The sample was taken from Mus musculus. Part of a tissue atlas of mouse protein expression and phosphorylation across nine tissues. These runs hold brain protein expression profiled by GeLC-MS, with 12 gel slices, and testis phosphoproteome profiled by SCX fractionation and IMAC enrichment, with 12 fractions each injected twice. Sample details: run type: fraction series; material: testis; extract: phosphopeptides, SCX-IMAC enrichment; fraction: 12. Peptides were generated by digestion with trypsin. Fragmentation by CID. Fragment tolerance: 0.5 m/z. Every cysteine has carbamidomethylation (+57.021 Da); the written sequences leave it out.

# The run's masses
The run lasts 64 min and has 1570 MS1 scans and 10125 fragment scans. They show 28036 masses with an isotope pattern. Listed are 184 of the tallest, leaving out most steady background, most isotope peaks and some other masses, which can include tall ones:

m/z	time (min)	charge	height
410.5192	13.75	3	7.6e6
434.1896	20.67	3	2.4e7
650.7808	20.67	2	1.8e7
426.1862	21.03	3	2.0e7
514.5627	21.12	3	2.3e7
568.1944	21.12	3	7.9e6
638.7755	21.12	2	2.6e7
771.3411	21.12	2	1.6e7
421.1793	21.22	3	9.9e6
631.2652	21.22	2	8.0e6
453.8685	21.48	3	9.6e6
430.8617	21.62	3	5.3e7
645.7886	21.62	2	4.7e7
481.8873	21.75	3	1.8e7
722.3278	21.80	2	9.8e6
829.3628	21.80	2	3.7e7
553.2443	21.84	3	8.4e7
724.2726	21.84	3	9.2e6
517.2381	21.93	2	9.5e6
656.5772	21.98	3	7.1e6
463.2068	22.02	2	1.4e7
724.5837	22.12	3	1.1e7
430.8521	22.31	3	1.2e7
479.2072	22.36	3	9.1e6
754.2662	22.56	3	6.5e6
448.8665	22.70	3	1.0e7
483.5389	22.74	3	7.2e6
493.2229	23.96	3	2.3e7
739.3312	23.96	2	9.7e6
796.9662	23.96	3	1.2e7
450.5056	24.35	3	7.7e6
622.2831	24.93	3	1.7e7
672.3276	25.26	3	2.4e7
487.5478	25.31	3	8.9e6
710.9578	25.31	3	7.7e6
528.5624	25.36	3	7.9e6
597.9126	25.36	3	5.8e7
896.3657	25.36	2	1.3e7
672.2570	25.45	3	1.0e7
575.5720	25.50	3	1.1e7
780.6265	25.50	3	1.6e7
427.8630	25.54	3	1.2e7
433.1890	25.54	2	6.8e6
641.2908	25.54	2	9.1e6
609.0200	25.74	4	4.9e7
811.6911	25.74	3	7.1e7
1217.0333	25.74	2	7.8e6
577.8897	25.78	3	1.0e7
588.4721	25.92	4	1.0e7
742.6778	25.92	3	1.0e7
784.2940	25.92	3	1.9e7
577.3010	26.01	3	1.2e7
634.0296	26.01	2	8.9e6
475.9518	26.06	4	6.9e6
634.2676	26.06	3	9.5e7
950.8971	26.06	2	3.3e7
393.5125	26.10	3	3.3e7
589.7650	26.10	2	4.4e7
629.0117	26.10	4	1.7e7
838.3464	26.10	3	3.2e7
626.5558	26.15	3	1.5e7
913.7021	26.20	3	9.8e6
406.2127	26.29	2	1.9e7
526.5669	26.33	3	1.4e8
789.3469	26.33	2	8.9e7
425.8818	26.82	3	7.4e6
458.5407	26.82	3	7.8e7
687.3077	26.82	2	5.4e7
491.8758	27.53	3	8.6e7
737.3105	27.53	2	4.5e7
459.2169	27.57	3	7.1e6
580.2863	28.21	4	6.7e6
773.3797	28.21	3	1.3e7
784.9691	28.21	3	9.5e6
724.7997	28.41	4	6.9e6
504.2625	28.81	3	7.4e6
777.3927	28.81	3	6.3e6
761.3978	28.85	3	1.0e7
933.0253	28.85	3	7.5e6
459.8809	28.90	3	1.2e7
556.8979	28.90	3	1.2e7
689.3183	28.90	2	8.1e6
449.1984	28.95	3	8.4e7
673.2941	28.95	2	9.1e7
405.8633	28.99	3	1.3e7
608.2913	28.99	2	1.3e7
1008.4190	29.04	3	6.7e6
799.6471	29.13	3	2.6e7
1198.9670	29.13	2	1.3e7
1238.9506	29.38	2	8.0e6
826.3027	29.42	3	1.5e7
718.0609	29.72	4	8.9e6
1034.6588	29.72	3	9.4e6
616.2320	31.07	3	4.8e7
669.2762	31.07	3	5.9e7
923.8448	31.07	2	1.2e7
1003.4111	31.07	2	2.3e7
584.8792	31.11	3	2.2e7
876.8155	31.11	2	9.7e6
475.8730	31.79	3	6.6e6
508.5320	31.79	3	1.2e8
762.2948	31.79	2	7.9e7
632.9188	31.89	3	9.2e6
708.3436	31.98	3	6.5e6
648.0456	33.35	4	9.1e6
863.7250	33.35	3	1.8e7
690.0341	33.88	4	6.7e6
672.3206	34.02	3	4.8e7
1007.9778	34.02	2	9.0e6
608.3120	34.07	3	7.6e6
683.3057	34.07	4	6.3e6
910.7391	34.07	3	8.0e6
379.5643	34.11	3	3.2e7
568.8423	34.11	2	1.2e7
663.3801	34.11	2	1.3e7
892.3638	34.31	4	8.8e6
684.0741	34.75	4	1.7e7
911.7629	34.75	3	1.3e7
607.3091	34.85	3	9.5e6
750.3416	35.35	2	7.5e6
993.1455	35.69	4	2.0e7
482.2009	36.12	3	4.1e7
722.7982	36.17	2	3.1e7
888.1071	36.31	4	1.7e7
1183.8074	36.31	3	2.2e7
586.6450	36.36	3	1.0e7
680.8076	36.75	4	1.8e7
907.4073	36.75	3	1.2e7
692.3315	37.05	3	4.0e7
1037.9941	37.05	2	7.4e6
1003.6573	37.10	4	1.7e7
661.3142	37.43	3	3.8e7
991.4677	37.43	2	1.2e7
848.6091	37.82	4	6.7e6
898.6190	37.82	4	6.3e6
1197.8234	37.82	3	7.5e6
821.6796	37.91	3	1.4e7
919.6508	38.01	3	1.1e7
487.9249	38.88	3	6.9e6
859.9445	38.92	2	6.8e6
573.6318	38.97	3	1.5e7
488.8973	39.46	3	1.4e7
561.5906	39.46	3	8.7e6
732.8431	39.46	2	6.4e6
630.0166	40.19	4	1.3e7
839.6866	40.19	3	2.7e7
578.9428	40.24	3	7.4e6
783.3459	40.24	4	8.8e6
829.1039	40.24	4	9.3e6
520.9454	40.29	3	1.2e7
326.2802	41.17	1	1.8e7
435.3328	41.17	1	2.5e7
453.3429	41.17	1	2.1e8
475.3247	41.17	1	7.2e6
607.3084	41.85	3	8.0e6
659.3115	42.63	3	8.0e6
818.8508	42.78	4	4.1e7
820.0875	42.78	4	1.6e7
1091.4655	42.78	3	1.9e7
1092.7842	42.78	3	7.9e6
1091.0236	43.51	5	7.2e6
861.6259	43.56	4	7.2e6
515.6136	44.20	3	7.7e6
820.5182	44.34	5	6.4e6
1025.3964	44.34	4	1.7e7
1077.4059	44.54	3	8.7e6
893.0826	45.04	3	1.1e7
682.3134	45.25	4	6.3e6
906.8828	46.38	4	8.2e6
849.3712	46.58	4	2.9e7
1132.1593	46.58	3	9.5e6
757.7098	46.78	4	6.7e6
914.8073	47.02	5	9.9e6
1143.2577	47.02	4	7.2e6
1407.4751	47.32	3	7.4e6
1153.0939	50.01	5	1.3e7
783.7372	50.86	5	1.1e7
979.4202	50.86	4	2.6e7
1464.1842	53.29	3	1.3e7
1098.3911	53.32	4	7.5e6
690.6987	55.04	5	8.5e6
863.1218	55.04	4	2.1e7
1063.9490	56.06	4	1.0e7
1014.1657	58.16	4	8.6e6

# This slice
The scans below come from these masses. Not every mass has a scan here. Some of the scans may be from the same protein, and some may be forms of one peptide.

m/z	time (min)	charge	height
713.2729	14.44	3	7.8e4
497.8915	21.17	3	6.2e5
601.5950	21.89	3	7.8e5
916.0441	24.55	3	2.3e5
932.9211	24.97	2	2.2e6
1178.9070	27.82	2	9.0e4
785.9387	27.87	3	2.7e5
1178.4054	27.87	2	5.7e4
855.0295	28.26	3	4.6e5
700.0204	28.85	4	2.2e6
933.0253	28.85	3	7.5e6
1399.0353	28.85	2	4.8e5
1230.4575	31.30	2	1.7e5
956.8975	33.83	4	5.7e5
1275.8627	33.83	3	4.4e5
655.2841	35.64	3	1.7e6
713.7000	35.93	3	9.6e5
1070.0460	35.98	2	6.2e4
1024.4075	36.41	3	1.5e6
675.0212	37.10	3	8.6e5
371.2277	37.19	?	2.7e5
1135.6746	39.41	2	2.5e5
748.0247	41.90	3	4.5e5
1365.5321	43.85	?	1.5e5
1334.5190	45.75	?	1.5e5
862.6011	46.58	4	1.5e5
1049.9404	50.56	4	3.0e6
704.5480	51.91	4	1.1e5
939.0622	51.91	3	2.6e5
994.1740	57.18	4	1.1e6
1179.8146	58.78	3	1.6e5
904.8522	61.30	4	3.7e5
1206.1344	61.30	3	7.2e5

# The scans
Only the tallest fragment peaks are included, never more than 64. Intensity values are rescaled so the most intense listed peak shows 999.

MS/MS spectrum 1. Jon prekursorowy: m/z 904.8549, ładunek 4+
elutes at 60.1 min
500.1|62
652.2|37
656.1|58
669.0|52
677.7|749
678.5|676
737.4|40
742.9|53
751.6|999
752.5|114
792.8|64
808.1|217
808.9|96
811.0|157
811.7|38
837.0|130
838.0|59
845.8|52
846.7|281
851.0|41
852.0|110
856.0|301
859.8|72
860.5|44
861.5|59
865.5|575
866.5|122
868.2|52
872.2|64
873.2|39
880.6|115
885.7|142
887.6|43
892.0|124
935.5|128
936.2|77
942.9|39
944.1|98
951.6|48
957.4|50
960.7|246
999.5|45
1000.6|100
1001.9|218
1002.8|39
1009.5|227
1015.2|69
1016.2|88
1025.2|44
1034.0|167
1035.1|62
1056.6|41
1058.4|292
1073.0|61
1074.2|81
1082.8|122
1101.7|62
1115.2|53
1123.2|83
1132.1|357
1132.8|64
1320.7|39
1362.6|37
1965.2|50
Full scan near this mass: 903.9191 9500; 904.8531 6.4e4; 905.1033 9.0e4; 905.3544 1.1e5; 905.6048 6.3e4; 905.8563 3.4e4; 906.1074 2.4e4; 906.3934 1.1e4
Best candidate: GKGNVET[Phospho]S[Phospho]S[Phospho]EDEDDLADLFPEEPGFEHAWR - likely, 75%; or something unlisted - unlikely, 25%
Source protein: ESF1 homolog (Esf1, Q3V1V3), if the peptide is right
Marked peaks: 677.7 [y11 2+] | 737.4 [b12 2+] | 751.6 [y12 2+] | 808.1 [y13 2+] | 859.8 [b15-H3PO4 2+] | 865.5 [y14 2+] | 880.6 [prec-H3PO4 4+] | 892.0 [y15-H2O 2+] | 935.5 [b16-H2O 2+] | 944.1 [b16 2+] | 957.4 [y16 2+] | 999.5 [y8] | 1001.9 [b17 2+] | 1009.5 [b18-H3PO4 2+] | 1015.2 [y17 2+] | 1058.4 [b18 2+] | 1082.8 [b19-H3PO4 2+] | 1132.1 [b19 2+]

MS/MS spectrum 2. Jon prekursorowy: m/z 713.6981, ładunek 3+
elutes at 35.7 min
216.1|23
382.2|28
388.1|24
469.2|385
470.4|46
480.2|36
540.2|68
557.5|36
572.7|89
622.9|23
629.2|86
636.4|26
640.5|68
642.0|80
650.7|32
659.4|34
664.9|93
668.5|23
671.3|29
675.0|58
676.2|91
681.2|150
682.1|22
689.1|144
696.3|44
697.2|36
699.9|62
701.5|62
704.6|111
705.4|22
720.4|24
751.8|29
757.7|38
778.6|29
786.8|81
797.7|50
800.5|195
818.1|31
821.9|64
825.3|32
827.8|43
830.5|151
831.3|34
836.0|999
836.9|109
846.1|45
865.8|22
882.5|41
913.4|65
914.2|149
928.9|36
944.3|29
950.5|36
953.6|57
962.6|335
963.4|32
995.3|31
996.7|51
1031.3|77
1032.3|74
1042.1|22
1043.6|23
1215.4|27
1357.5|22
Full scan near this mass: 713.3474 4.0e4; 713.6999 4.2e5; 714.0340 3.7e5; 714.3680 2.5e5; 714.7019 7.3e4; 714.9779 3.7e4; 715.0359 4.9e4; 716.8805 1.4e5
Best candidate: SKPS[Phospho]PPKDQVLGDGIAPPQK - confident, 99%
Source protein: Ubiquitin carboxyl-terminal hydrolase 42 (Usp42, B2RQC2)
Marked peaks: 216.1 [b2] | 382.2 [b4-H3PO4] | 469.2 [y4] | 470.4 [y4 isotope] | 480.2 [b4] | 540.2 [y5] | 572.7 [b10 2+] | 629.2 [b11 2+] | 681.2 [prec-H3PO4 3+] | 704.6 [b7-H3PO4] | 786.8 [b16-H3PO4 2+] | 800.5 [b15 2+] | 830.5 [y16 2+] | 836.0 [b16 2+] | 882.5 [y9] | 914.2 [y17 2+] | 962.6 [y18 2+]

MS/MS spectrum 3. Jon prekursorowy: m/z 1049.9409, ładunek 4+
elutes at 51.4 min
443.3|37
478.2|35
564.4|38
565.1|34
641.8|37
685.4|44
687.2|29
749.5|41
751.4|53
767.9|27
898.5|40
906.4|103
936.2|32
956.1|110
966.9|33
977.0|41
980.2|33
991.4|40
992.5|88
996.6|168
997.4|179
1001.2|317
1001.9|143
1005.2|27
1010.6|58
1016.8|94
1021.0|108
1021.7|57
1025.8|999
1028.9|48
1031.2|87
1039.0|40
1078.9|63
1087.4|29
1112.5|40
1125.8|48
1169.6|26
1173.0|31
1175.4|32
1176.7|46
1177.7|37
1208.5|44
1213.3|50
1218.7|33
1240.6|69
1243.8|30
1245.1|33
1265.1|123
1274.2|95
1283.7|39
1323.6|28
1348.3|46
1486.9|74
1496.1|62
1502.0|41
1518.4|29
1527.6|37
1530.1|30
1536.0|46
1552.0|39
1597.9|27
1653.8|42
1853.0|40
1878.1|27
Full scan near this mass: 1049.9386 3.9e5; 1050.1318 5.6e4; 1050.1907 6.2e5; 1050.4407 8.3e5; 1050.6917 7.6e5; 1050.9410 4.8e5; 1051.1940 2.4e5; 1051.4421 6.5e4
Best candidate: not identified

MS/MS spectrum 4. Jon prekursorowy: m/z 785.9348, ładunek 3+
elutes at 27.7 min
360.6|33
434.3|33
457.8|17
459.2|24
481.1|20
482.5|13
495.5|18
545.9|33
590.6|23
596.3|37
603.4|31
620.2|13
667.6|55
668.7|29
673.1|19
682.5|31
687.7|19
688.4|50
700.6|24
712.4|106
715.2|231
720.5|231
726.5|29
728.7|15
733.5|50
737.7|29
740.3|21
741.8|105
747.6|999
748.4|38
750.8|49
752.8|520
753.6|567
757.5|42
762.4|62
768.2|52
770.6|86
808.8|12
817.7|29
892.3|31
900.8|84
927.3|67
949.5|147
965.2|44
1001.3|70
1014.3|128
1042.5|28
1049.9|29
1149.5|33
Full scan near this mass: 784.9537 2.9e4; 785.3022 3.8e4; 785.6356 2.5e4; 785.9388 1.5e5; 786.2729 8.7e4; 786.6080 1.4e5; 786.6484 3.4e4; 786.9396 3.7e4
Best candidate: QEAES[Phospho]DS[Phospho]EDEDEEEDVGKR - confident, 99%
Source protein: Isoform 2 of Protein MAK16 homolog (Mak16, Q8BGS0-2)
Marked peaks: 459.2 [y4] | 603.4 [y10 2+] | 740.3 [b6] | 753.6 [prec-H3PO4 3+] | 949.5 [b15 2+] | 1014.3 [y16 2+] | 1042.5 [b18-H3PO4 2+] | 1049.9 [y17 2+]

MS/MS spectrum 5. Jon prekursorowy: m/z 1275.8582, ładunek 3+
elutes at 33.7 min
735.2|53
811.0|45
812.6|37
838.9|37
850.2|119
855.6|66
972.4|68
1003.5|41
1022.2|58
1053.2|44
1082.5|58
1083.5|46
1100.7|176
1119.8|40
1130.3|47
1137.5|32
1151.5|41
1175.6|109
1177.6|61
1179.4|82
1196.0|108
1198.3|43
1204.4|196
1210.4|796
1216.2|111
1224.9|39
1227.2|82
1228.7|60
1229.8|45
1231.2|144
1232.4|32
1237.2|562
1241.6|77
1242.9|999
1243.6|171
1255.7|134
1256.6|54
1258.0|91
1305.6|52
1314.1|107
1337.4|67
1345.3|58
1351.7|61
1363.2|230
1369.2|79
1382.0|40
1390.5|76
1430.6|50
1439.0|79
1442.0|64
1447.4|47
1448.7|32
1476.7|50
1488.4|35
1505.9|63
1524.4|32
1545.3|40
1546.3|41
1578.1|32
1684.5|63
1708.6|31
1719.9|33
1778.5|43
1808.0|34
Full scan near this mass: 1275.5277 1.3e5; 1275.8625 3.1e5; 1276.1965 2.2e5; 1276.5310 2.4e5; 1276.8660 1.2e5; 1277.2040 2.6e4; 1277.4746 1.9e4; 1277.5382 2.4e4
Best candidate: RLSESSALKQPAT[Phospho]PTAAESS[Phospho]EGEGEEGDDGGETESR picked at isotope +1 - unlikely, 30%; or RLSESSALKQPATPTAAES[Phospho]S[Phospho]EGEGEEGDDGGETESR picked at isotope +1 - unlikely, 25%; or RLSESSALKQPAT[Phospho]PTAAES[Phospho]SEGEGEEGDDGGETESR picked at isotope +1 - unlikely, 20%; or RLSESSALKQPATPT[Phospho]AAESS[Phospho]EGEGEEGDDGGETESR picked at isotope +1 - unlikely, 5%; or something unlisted - unlikely, 20%
Source protein: ATPase WRNIP1 (Wrnip1, Q91XU0), if the peptide is right
Marked peaks, taking the likeliest candidate: 735.2 [y7] | 811.0 [b16-H3PO4 2+] | 850.2 [y8] | 972.4 [b9] | 1003.5 [b19 2+] | 1082.5 [b10-H2O] | 1100.7 [b10] | 1196.0 [b23-H3PO4 2+] | 1242.9 [prec-H3PO4 3+] | 1314.1 [y26-H3PO4 2+] | 1351.7 [b13-H3PO4] | 1363.2 [y26 2+] | 1430.6 [b27 2+] | 1439.0 [b28-H3PO4 2+]

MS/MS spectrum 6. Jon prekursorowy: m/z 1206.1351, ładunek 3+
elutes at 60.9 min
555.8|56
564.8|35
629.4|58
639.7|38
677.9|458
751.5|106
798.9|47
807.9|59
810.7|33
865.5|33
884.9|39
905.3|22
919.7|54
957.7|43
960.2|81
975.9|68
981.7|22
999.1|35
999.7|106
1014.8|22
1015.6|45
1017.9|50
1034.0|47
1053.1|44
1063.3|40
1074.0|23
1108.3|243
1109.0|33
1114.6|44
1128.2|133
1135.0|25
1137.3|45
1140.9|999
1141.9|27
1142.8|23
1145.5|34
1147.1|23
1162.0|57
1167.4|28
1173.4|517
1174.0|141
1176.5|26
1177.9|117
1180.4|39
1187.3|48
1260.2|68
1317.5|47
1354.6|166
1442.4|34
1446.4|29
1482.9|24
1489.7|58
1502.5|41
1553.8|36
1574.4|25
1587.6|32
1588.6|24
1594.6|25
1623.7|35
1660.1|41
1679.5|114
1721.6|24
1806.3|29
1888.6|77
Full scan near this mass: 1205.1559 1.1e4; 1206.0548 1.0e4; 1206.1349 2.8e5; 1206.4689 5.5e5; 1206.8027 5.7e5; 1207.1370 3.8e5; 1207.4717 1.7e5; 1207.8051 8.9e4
Best candidate: GKGNVET[Phospho]S[Phospho]S[Phospho]EDEDDLADLFPEEPGFEHAWR - likely, 70%; or something unlisted - unlikely, 30%
Source protein: ESF1 homolog (Esf1, Q3V1V3), if the peptide is right
Marked peaks: 564.8 [y9 2+] | 629.4 [y10 2+] | 677.9 [y11 2+] | 751.5 [y12 2+] | 807.9 [y13 2+] | 865.5 [y14 2+] | 957.7 [y16 2+] | 999.7 [y8] | 1128.2 [y19-H2O 2+ or y9] | 1173.4 [prec-H3PO4 3+] | 1180.4 [b20 2+] | 1354.6 [y11] | 1679.5 [y27-NH3 2+] | 1721.6 [b29 2+]

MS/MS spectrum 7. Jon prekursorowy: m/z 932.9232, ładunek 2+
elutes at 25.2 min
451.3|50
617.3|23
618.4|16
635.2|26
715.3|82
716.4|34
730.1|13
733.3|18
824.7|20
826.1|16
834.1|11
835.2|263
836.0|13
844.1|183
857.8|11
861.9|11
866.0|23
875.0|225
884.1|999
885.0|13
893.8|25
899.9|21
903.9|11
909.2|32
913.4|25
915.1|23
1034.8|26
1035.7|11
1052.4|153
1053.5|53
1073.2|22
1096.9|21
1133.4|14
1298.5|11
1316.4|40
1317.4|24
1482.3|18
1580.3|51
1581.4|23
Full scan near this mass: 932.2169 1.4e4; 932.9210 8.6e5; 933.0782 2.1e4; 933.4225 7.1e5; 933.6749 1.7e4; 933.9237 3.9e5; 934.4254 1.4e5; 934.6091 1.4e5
Best candidate: RKPS[Phospho]PS[Phospho]PPPPTATESR - possible, 50%; or RKPS[Phospho]PSPPPPTATES[Phospho]R - unlikely, 15%; or RKPS[Phospho]PSPPPPTAT[Phospho]ESR - unlikely, 5%; or RKPS[Phospho]PSPPPPT[Phospho]ATESR - unlikely, 5%; or something unlisted - unlikely, 25%
Source protein: SWI/SNF complex subunit SMARCC1 (Smarcc1, P97496), if the peptide is right
Marked peaks, taking the likeliest candidate: 451.3 [b4-H3PO4] | 715.3 [b6-H3PO4] | 716.4 [b6-H3PO4 isotope] | 884.1 [prec-H3PO4 2+] | 909.2 [b8-H3PO4] | 1052.4 [y10] | 1053.5 [y10 isotope] | 1298.5 [y12-H2O] | 1316.4 [y12] | 1317.4 [y12 isotope] | 1580.3 [y14] | 1581.4 [y14 isotope]

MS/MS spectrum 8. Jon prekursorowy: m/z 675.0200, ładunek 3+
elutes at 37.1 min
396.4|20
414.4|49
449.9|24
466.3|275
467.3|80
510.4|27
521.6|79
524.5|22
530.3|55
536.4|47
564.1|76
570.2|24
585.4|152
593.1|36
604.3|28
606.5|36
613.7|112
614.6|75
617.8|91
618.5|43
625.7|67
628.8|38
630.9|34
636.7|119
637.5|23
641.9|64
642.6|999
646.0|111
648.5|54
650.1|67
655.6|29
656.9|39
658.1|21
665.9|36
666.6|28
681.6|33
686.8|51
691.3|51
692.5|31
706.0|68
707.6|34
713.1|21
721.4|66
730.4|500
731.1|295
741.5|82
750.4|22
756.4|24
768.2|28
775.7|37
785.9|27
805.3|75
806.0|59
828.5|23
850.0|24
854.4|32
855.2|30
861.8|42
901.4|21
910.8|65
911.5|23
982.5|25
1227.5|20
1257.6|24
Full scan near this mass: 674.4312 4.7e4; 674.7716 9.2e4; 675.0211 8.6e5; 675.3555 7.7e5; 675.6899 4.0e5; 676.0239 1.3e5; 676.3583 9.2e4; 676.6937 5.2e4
Best candidate: LRLT[Phospho]PQHDQIQAQPLGK - confident, 99%
Source protein: mRNA-decapping enzyme 1A (Dcp1a, Q91YD3)
Marked peaks: 396.4 [y4-H2O] | 414.4 [y4] | 466.3 [b4-H3PO4] | 467.3 [b4-H3PO4 isotope] | 585.4 [b9 2+ or y15 3+] | 593.1 [b10-H3PO4 2+] | 617.8 [y11 2+] | 641.9 [b10 2+] | 642.6 [prec-H3PO4 3+] | 656.9 [b11-H3PO4 2+] | 706.0 [b11 2+] | 730.4 [y13 2+] | 741.5 [y7] | 756.4 [b13-H3PO4 2+] | 861.8 [b15-H3PO4 2+] | 982.5 [y9]

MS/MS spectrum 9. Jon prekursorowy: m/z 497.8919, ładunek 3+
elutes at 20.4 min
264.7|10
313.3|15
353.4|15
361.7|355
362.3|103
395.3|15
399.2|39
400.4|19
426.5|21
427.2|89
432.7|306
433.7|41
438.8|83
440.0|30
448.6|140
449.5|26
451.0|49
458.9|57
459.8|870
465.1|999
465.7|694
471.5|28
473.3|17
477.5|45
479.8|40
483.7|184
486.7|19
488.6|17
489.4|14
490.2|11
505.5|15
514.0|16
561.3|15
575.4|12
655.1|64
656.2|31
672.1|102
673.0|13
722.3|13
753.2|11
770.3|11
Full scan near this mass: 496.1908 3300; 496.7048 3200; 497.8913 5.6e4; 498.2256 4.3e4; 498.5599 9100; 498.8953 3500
Best candidate: unassigned

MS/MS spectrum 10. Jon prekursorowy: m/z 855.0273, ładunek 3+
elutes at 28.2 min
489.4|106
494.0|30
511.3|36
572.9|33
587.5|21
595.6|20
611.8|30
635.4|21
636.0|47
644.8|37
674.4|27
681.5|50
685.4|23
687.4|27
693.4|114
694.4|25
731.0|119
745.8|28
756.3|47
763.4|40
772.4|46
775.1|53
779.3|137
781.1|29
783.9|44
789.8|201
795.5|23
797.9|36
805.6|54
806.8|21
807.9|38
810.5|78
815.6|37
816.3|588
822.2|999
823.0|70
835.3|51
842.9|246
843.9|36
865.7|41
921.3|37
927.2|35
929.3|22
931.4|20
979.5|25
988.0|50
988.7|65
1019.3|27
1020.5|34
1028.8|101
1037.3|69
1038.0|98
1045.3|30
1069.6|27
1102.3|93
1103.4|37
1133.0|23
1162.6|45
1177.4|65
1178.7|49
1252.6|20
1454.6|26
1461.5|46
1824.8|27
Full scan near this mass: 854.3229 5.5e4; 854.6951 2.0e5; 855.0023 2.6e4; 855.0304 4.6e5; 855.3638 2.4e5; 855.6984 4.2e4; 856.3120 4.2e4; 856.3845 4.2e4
Best candidate: RRES[Phospho]TS[Phospho]PQPADSACSSPVPSTGK picked at isotope +1 - likely, 65%; or RREST[Phospho]S[Phospho]PQPADSACSSPVPSTGK picked at isotope +1 - unlikely, 15%; or RRES[Phospho]T[Phospho]SPQ[Deamidated]PADSACSSPVPSTGK - unlikely, 10%; or RRES[Phospho]T[Phospho]SPQPADSACSSPVPSTGK picked at isotope +1 - unlikely, 5%
Source protein: Sentrin-specific protease 6 (Senp6, B7ZWN9)
Marked peaks, taking the likeliest candidate: 489.4 [y5] | 511.3 [b4-H3PO4] | 685.4 [y7] | 693.4 [b11 2+] | 731.0 [y15 2+] | 779.3 [b6-H3PO4] | 822.2 [prec-H3PO4 3+] | 842.9 [y17 2+ or b14-H2O 2+] | 988.0 [b17 2+] | 1019.3 [y10] | 1028.8 [b18-NH3 2+ or b18-H2O 2+] | 1102.3 [b8] | 1103.4 [b8 isotope] | 1177.4 [y12]

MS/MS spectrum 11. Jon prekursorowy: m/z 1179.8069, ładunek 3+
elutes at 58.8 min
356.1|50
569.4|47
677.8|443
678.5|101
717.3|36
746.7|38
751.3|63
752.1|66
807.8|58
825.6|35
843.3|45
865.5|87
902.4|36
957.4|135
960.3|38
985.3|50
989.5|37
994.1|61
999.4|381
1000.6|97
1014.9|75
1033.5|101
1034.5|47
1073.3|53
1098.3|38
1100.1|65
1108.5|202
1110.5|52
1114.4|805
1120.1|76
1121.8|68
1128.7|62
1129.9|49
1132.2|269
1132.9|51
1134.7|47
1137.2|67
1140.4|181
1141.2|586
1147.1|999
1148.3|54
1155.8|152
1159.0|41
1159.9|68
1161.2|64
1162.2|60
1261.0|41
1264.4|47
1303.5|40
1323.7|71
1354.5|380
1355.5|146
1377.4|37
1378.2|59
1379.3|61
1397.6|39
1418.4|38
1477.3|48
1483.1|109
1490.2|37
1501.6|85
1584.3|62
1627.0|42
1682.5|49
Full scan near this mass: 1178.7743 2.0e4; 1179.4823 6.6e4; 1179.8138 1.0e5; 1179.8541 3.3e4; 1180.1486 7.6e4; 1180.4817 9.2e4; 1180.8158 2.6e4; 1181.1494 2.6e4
Best candidate: GKGNVETS[Phospho]S[Phospho]EDEDDLADLFPEEPGFEHAWR picked at isotope +1 - possible, 45%; or GKGN[Deamidated]VETS[Phospho]S[Phospho]EDEDDLADLFPEEPGFEHAWR - unlikely, 20%; or GKGNVET[Phospho]SS[Phospho]EDEDDLADLFPEEPGFEHAWR picked at isotope +1 - unlikely, 15%; or GKGNVET[Phospho]S[Phospho]SEDEDDLADLFPEEPGFEHAWR picked at isotope +1 - unlikely, 10%
Source protein: ESF1 homolog (Esf1, Q3V1V3)
Marked peaks, taking the likeliest candidate: 677.8 [y11 2+] | 751.3 [y12 2+] | 865.5 [y14 2+] | 902.4 [y7] | 957.4 [y16 2+] | 999.4 [y8] | 1000.6 [y8 isotope] | 1014.9 [y17 2+] | 1110.5 [y9-H2O] | 1132.2 [b10-NH3] | 1137.2 [y19 2+] | 1140.4 [b20 2+] | 1147.1 [prec-H3PO4 3+] | 1155.8 [b21-H3PO4 2+] | 1264.4 [b11] | 1354.5 [y11] | 1355.5 [y11 isotope] | 1501.6 [y12]

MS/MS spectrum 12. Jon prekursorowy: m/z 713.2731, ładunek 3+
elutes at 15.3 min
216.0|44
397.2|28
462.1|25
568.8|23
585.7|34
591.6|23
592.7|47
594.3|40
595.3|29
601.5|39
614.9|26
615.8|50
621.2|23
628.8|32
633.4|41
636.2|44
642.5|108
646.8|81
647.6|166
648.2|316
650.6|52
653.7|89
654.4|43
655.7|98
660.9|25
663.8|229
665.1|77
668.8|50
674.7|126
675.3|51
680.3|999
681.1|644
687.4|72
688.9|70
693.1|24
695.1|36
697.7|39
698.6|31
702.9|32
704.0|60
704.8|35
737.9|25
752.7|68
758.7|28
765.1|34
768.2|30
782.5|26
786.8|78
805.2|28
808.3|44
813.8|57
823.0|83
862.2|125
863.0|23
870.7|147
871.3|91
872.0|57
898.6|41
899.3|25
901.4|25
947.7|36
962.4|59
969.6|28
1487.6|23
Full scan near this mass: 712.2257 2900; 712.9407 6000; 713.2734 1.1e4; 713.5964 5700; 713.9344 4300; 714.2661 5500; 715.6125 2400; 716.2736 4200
Best candidate: unidentified

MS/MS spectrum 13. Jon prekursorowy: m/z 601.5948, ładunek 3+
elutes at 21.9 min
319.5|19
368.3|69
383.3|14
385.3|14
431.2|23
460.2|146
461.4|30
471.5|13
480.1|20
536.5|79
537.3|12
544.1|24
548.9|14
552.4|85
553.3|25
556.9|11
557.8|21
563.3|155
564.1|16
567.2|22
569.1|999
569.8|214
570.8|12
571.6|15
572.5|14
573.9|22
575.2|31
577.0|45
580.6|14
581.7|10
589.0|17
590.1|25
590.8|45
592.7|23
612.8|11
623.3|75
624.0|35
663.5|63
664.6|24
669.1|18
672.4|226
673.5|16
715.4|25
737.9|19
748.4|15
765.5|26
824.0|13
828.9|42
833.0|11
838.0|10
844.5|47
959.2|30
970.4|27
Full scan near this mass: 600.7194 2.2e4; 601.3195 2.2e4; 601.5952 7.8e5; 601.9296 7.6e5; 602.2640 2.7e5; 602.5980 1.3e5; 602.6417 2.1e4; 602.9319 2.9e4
Best candidate: RSTDPGTEGS[Phospho]PS[Phospho]PVKK - confident, 99%
Source protein: Zinc finger protein 646 (Zfp646, Q6NV66)
Marked peaks: 368.3 [y6 2+] | 431.2 [y8-H3PO4 2+] | 460.2 [b4] | 461.4 [b4 isotope] | 569.1 [prec-H3PO4 3+] | 672.4 [y12 2+] | 828.9 [b15 2+] | 844.5 [b8] | 970.4 [b10-H3PO4]

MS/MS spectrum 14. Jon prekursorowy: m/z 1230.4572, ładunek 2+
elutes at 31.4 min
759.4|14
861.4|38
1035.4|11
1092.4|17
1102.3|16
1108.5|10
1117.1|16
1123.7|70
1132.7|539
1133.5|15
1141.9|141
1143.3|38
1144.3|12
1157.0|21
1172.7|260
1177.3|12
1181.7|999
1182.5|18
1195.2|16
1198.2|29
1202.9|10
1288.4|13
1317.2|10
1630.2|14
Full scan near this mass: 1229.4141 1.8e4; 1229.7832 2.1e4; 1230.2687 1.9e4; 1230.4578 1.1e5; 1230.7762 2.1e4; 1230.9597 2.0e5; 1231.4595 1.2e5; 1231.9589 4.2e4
Best candidate: none found

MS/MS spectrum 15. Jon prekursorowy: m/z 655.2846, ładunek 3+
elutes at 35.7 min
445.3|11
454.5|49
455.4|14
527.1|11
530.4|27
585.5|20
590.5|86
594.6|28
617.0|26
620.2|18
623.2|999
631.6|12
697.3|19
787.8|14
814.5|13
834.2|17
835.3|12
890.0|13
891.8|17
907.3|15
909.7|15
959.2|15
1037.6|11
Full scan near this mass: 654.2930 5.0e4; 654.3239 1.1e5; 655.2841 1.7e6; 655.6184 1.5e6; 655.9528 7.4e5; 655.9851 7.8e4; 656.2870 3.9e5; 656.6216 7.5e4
Best candidate: HCSTYQLS[Phospho]PLS[Phospho]PASKK - likely, 65%; or HCS[Phospho]TYQLSPLS[Phospho]PASKK - unlikely, 10%; or something unlisted - unlikely, 25%
Source protein: Sentrin-specific protease 6 (Senp6, B7ZWN9), if the peptide is right
Marked peaks, taking the likeliest candidate: 454.5 [y8 2+] | 530.4 [y5] | 594.6 [y10 2+]

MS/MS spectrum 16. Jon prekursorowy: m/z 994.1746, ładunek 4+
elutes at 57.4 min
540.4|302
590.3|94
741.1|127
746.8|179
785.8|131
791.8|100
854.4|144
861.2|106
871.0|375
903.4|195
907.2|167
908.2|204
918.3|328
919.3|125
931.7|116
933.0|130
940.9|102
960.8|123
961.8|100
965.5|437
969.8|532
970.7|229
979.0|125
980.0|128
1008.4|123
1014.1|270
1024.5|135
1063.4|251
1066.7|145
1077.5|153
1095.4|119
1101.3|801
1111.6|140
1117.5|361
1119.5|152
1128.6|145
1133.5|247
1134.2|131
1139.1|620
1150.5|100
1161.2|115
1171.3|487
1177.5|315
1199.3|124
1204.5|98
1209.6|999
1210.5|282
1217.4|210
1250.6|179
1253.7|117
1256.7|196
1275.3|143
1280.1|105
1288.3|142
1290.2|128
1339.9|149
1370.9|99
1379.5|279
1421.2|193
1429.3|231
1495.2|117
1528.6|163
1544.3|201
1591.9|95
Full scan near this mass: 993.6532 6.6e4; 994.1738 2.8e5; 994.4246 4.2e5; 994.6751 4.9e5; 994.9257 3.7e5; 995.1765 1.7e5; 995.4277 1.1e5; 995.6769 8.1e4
Best candidate: FTVDLDS[Phospho]DEDFSGLDEKDEDEDFLPLDAT[Phospho]PPKAK - possible, 55%; or FT[Phospho]VDLDSDEDFSGLDEKDEDEDFLPLDAT[Phospho]PPKAK - unlikely, 30%; or something unlisted - unlikely, 15%
Source protein: DNA topoisomerase 2-alpha (Top2a, Q01320)
Marked peaks, taking the likeliest candidate: 540.4 [y5] | 746.8 [y13 2+ or y19 3+] | 871.0 [y23 3+] | 969.8 [prec-H3PO4 4+] | 1095.4 [y28 3+] | 1117.5 [y10] | 1171.3 [y30 3+] | 1209.6 [y31 3+] | 1217.4 [b10] | 1256.7 [y23-H3PO4 2+] | 1379.5 [y24 2+] | 1429.3 [b24 2+] | 1591.9 [b27 2+]

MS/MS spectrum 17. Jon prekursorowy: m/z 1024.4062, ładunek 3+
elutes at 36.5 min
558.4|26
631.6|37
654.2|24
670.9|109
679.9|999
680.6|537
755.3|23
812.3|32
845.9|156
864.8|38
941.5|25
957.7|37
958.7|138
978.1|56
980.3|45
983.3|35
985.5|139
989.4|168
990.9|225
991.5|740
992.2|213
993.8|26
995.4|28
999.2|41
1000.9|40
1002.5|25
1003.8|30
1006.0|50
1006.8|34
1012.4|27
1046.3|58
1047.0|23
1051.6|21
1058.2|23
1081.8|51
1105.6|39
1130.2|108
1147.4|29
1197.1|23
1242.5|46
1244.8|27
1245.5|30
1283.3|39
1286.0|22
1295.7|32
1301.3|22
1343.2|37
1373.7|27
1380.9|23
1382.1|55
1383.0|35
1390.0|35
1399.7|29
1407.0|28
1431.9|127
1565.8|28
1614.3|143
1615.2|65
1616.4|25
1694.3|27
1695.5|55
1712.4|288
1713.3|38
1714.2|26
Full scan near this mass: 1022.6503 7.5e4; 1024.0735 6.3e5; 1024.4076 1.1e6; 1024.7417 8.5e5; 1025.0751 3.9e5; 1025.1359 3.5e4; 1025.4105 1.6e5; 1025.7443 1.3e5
Best candidate: AHDEEDDS[Phospho]DGDDSEDPRGSSSTEGLVLR picked at isotope +1 - probable, 95%
Source protein: Predicted gene, 21928 (Gm21928, A0ABA7IXB9)
Marked peaks: 679.9 [y13 2+] | 812.3 [b7] | 845.9 [y16 2+] | 983.3 [b17 2+] | 989.4 [y19 2+] | 991.5 [prec-H3PO4 3+] | 1105.6 [y11] | 1130.2 [y21 2+] | 1283.3 [b12-H3PO4] | 1286.0 [b24 2+] | 1343.2 [b26-H3PO4 2+] | 1399.7 [b27-H3PO4 2+] | 1431.9 [y26 2+] | 1614.3 [b15-H3PO4] | 1615.2 [b15-H3PO4 isotope] | 1712.4 [b15] | 1713.3 [b15 isotope]

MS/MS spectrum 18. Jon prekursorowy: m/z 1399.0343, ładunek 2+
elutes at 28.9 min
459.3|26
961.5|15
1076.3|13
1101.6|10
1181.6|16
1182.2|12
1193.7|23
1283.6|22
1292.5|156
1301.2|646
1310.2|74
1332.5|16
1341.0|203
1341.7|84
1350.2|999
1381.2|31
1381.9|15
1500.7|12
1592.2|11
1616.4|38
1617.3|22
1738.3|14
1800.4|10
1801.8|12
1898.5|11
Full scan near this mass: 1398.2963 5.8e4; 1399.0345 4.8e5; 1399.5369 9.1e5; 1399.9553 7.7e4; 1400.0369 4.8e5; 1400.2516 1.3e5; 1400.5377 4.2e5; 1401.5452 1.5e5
Best candidate: ALEKQEAES[Phospho]DS[Phospho]EDEDEEEDVGKR - probable, 90%
Source protein: Isoform 2 of Protein MAK16 homolog (Mak16, Q8BGS0-2)
Marked peaks: 459.3 [y4] | 961.5 [y8] | 1076.3 [y9] | 1193.7 [y20-H3PO4 2+] | 1350.2 [prec-H3PO4 2+] | 1616.4 [y13] | 1617.3 [y13 isotope]

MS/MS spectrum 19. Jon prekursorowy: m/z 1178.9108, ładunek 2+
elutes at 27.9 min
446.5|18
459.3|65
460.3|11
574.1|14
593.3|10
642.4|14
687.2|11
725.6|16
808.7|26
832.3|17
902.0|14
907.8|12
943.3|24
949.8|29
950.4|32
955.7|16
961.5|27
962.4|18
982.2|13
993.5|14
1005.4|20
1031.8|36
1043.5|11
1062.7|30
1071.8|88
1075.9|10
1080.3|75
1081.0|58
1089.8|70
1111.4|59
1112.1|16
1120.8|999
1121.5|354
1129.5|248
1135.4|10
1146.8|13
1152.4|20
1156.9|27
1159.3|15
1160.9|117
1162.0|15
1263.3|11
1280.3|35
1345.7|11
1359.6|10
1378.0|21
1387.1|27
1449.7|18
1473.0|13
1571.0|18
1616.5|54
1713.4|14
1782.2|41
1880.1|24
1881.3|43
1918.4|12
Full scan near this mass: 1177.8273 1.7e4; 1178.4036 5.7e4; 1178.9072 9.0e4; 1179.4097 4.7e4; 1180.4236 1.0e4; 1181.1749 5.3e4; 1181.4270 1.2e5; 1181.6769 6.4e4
Best candidate: QEAES[Phospho]DS[Phospho]EDEDEEEDVGKR picked at isotope +1 - probable, 85%; or something unlisted - unlikely, 15%
Source protein: Isoform 2 of Protein MAK16 homolog (Mak16, Q8BGS0-2)
Marked peaks: 459.3 [y4] | 460.3 [y4 isotope] | 808.7 [y13 2+] | 943.3 [y8-H2O] | 949.8 [y15 2+] | 961.5 [y8] | 962.4 [y8 isotope] | 1129.5 [prec-H3PO4 2+] | 1280.3 [b10] | 1616.5 [y13] | 1782.2 [b14]

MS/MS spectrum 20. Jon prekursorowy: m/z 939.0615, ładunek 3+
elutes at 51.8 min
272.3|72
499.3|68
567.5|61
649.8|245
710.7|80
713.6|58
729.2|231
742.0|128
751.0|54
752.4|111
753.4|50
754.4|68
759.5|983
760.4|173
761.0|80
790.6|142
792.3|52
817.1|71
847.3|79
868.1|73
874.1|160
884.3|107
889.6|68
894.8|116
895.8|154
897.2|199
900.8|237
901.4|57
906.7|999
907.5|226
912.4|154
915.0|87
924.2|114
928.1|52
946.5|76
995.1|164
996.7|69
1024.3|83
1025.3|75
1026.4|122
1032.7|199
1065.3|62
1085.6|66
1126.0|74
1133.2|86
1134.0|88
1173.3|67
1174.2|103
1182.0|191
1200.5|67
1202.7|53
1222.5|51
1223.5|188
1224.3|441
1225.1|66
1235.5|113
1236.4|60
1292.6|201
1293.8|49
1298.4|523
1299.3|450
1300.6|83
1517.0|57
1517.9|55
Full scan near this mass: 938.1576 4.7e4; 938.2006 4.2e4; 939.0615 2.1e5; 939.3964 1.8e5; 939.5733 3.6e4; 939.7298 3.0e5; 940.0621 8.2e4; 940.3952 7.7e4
Best candidate: HHCPQS[Phospho]PVCDPQGPLICWLT[Phospho]PR - confident, 99%
Source protein: Interactor of HORMAD1 protein 1 (Iho1, Q6PDM4)
Marked peaks: 272.3 [y2] | 713.6 [b12-H3PO4 2+] | 729.2 [b6-H3PO4] | 742.0 [b13-H3PO4 2+] | 752.4 [y5] | 753.4 [y5 isotope] | 759.5 [y12 2+] | 790.6 [b13 2+ or b14-H3PO4 2+] | 817.1 [y13 2+] | 847.3 [b15-H3PO4 2+] | 895.8 [b15 2+] | 897.2 [y14 2+ or y15-H3PO4 2+] | 906.7 [prec-H3PO4 3+] | 912.4 [y6] | 924.2 [b7] | 995.1 [y16 2+] | 1032.7 [b17 2+] | 1133.2 [b19-H3PO4 2+] | 1182.0 [b19 2+ or y19-H2O 2+] | 1200.5 [b10-H3PO4] | 1223.5 [b20-H3PO4 2+] | 1235.5 [y9] | 1236.4 [y9 isotope] | 1292.6 [y10] | 1298.4 [b10] | 1299.3 [b10 isotope]

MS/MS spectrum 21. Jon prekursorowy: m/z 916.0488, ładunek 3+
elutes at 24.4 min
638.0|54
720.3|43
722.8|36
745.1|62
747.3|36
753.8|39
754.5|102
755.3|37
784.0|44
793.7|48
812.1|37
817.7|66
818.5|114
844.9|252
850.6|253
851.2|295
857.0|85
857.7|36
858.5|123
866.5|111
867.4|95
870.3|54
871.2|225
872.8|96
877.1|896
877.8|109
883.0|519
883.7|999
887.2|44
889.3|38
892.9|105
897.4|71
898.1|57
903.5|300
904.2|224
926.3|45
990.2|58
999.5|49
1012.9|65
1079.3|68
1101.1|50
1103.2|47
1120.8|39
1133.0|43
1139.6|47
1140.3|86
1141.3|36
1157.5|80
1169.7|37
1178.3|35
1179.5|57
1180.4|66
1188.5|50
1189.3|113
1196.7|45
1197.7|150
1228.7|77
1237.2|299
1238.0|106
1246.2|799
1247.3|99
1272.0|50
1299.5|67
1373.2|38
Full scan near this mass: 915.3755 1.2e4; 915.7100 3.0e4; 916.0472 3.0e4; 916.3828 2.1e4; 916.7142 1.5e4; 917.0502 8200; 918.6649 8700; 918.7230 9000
Best candidate: none found

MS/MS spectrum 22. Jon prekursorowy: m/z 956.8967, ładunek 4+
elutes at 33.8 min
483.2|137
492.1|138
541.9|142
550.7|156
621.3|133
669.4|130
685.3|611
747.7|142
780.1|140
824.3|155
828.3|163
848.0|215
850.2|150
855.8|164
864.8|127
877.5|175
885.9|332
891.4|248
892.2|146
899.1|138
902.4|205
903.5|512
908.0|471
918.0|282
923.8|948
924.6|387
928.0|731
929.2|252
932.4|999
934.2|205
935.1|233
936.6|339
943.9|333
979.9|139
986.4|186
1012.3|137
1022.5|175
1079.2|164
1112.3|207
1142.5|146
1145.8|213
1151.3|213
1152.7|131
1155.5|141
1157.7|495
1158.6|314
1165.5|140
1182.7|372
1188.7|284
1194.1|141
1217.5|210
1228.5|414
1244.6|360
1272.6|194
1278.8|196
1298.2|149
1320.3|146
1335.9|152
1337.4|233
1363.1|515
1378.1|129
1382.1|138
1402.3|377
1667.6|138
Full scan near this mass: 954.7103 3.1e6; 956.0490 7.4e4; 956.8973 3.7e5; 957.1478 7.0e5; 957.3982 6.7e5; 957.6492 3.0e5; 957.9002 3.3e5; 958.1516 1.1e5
Best candidate: RLSESSALKQPATPTAAES[Phospho]S[Phospho]EGEGEEGDDGGETESR - unlikely, 15%; or RLSESS[Phospho]ALKQPAT[Phospho]PTAAESSEGEGEEGDDGGETESR - unlikely, 5%; or RLSES[Phospho]SALKQPAT[Phospho]PTAAESSEGEGEEGDDGGETESR - unlikely, 5%; or RLS[Phospho]ESSALKQPAT[Phospho]PTAAESSEGEGEEGDDGGETESR - unlikely, 5%; or something unlisted - likely, 70%
Source protein: ATPase WRNIP1 (Wrnip1, Q91XU0), if the peptide is right
Marked peaks, taking the likeliest candidate: 483.2 [y9 2+] | 492.1 [y4] | 550.7 [b10 2+] | 621.3 [y5] | 669.4 [y13 2+ or b19 3+] | 685.3 [b13 2+] | 850.2 [y8] | 855.8 [b17 2+] | 932.4 [prec-H3PO4 4+] | 1022.5 [y10] | 1142.5 [b21-H2O 2+] | 1145.8 [b33 3+] | 1188.7 [b34 3+] | 1228.5 [y23 2+] | 1244.6 [b23 2+] | 1278.8 [y24 2+] | 1337.4 [y13] | 1363.1 [y26 2+] | 1378.1 [y27-H3PO4 2+] | 1402.3 [b26 2+] | 1667.6 [b32 2+]

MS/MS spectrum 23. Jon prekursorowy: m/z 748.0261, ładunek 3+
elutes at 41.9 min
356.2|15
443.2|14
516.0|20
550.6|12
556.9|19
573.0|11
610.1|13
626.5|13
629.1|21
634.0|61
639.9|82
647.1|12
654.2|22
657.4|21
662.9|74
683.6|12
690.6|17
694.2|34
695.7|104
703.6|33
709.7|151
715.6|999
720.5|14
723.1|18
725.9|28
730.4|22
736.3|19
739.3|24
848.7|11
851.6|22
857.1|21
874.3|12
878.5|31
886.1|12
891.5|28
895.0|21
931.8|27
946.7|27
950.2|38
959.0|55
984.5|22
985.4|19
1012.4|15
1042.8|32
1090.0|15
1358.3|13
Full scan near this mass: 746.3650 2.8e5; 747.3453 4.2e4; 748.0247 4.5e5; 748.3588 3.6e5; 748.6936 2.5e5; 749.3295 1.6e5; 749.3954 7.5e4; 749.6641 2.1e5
Best candidate: SAS[Phospho]QSSLDKLDQELKEQQK - possible, 50%; or S[Phospho]ASQSSLDKLDQELKEQQK - unlikely, 35%; or something unlisted - unlikely, 15%
Source protein: C-Jun-amino-terminal kinase-interacting protein 4 (Spag9, Q58A65)
Marked peaks, taking the likeliest candidate: 443.2 [b5-H3PO4] | 516.0 [y8 2+] | 639.9 [y16 3+] | 694.2 [y11 2+] | 695.7 [y17 3+] | 715.6 [prec-H3PO4 3+] | 851.6 [y14 2+] | 895.0 [y15 2+] | 950.2 [y16-H2O 2+] | 959.0 [y16 2+] | 1042.8 [y17 2+]

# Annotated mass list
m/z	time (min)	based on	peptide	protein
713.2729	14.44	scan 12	unknown	-
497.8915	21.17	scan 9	unknown	-
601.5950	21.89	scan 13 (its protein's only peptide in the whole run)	RSTDPGTEGS[Phospho]PS[Phospho]PVKK	Zfp646 (rests on one peptide)
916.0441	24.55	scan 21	unknown	-
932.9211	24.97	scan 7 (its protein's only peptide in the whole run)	RKPS[Phospho]PS[Phospho]PPPPTATESR (uncertain)	Smarcc1, if the peptide is right (rests on one peptide)
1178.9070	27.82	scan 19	QEAES[Phospho]DS[Phospho]EDEDEEEDVGKR picked at isotope +1	Mak16
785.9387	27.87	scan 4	QEAES[Phospho]DS[Phospho]EDEDEEEDVGKR	Mak16
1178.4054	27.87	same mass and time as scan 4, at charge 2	QEAES[Phospho]DS[Phospho]EDEDEEEDVGKR	Mak16
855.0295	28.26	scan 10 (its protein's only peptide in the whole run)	RRES[Phospho]TS[Phospho]PQPADSACSSPVPSTGK picked at isotope +1 (modification uncertain)	Senp6 (rests on one peptide)
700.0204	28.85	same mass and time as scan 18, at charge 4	ALEKQEAES[Phospho]DS[Phospho]EDEDEEEDVGKR	Mak16
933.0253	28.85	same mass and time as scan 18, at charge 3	ALEKQEAES[Phospho]DS[Phospho]EDEDEEEDVGKR	Mak16
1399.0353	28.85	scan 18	ALEKQEAES[Phospho]DS[Phospho]EDEDEEEDVGKR	Mak16
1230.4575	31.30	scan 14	unknown	-
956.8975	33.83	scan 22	RLSESSALKQPATPTAAES[Phospho]S[Phospho]EGEGEEGDDGGETESR (only a guess)	Wrnip1, if the peptide is right
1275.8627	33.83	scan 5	RLSESSALKQPAT[Phospho]PTAAESS[Phospho]EGEGEEGDDGGETESR picked at isotope +1 (only a guess)	Wrnip1, if the peptide is right
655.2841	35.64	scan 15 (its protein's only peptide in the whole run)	HCSTYQLS[Phospho]PLS[Phospho]PASKK (uncertain)	Senp6, if the peptide is right (rests on one peptide)
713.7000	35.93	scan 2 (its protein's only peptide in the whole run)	SKPS[Phospho]PPKDQVLGDGIAPPQK	Usp42 (rests on one peptide)
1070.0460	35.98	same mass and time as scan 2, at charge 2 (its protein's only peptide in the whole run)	SKPS[Phospho]PPKDQVLGDGIAPPQK	Usp42 (rests on one peptide)
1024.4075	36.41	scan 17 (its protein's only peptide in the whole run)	AHDEEDDS[Phospho]DGDDSEDPRGSSSTEGLVLR picked at isotope +1	Predicted gene, 21928 (A0ABA7IXB9) (rests on one peptide)
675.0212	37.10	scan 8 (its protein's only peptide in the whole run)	LRLT[Phospho]PQHDQIQAQPLGK	Dcp1a (rests on one peptide)
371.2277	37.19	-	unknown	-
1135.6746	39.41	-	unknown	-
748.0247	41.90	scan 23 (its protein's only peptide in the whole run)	SAS[Phospho]QSSLDKLDQELKEQQK (site uncertain)	Spag9 (rests on one peptide)
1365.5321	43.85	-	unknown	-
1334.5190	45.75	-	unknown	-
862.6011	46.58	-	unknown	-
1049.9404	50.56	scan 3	unknown	-
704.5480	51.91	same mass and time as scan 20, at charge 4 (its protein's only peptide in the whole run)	HHCPQS[Phospho]PVCDPQGPLICWLT[Phospho]PR	Iho1 (rests on one peptide)
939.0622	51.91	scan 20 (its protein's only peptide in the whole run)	HHCPQS[Phospho]PVCDPQGPLICWLT[Phospho]PR	Iho1 (rests on one peptide)
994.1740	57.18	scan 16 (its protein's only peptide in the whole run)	FTVDLDS[Phospho]DEDFSGLDEKDEDEDFLPLDAT[Phospho]PPKAK (site uncertain)	Top2a (rests on one peptide)
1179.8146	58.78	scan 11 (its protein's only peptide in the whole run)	GKGNVETS[Phospho]S[Phospho]EDEDDLADLFPEEPGFEHAWR picked at isotope +1 (modification uncertain)	Esf1 (rests on one peptide)
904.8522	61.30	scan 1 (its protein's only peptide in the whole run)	GKGNVET[Phospho]S[Phospho]S[Phospho]EDEDDLADLFPEEPGFEHAWR (uncertain)	Esf1, if the peptide is right (rests on one peptide)
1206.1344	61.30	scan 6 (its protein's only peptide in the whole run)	GKGNVET[Phospho]S[Phospho]S[Phospho]EDEDDLADLFPEEPGFEHAWR (uncertain)	Esf1, if the peptide is right (rests on one peptide)

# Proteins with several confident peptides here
- Scans 4, 18 and 19: 2 peptides of Isoform 2 of Protein MAK16 homolog (Mak16, Q8BGS0-2). These scans cover residues 189-211 of its 290 residues.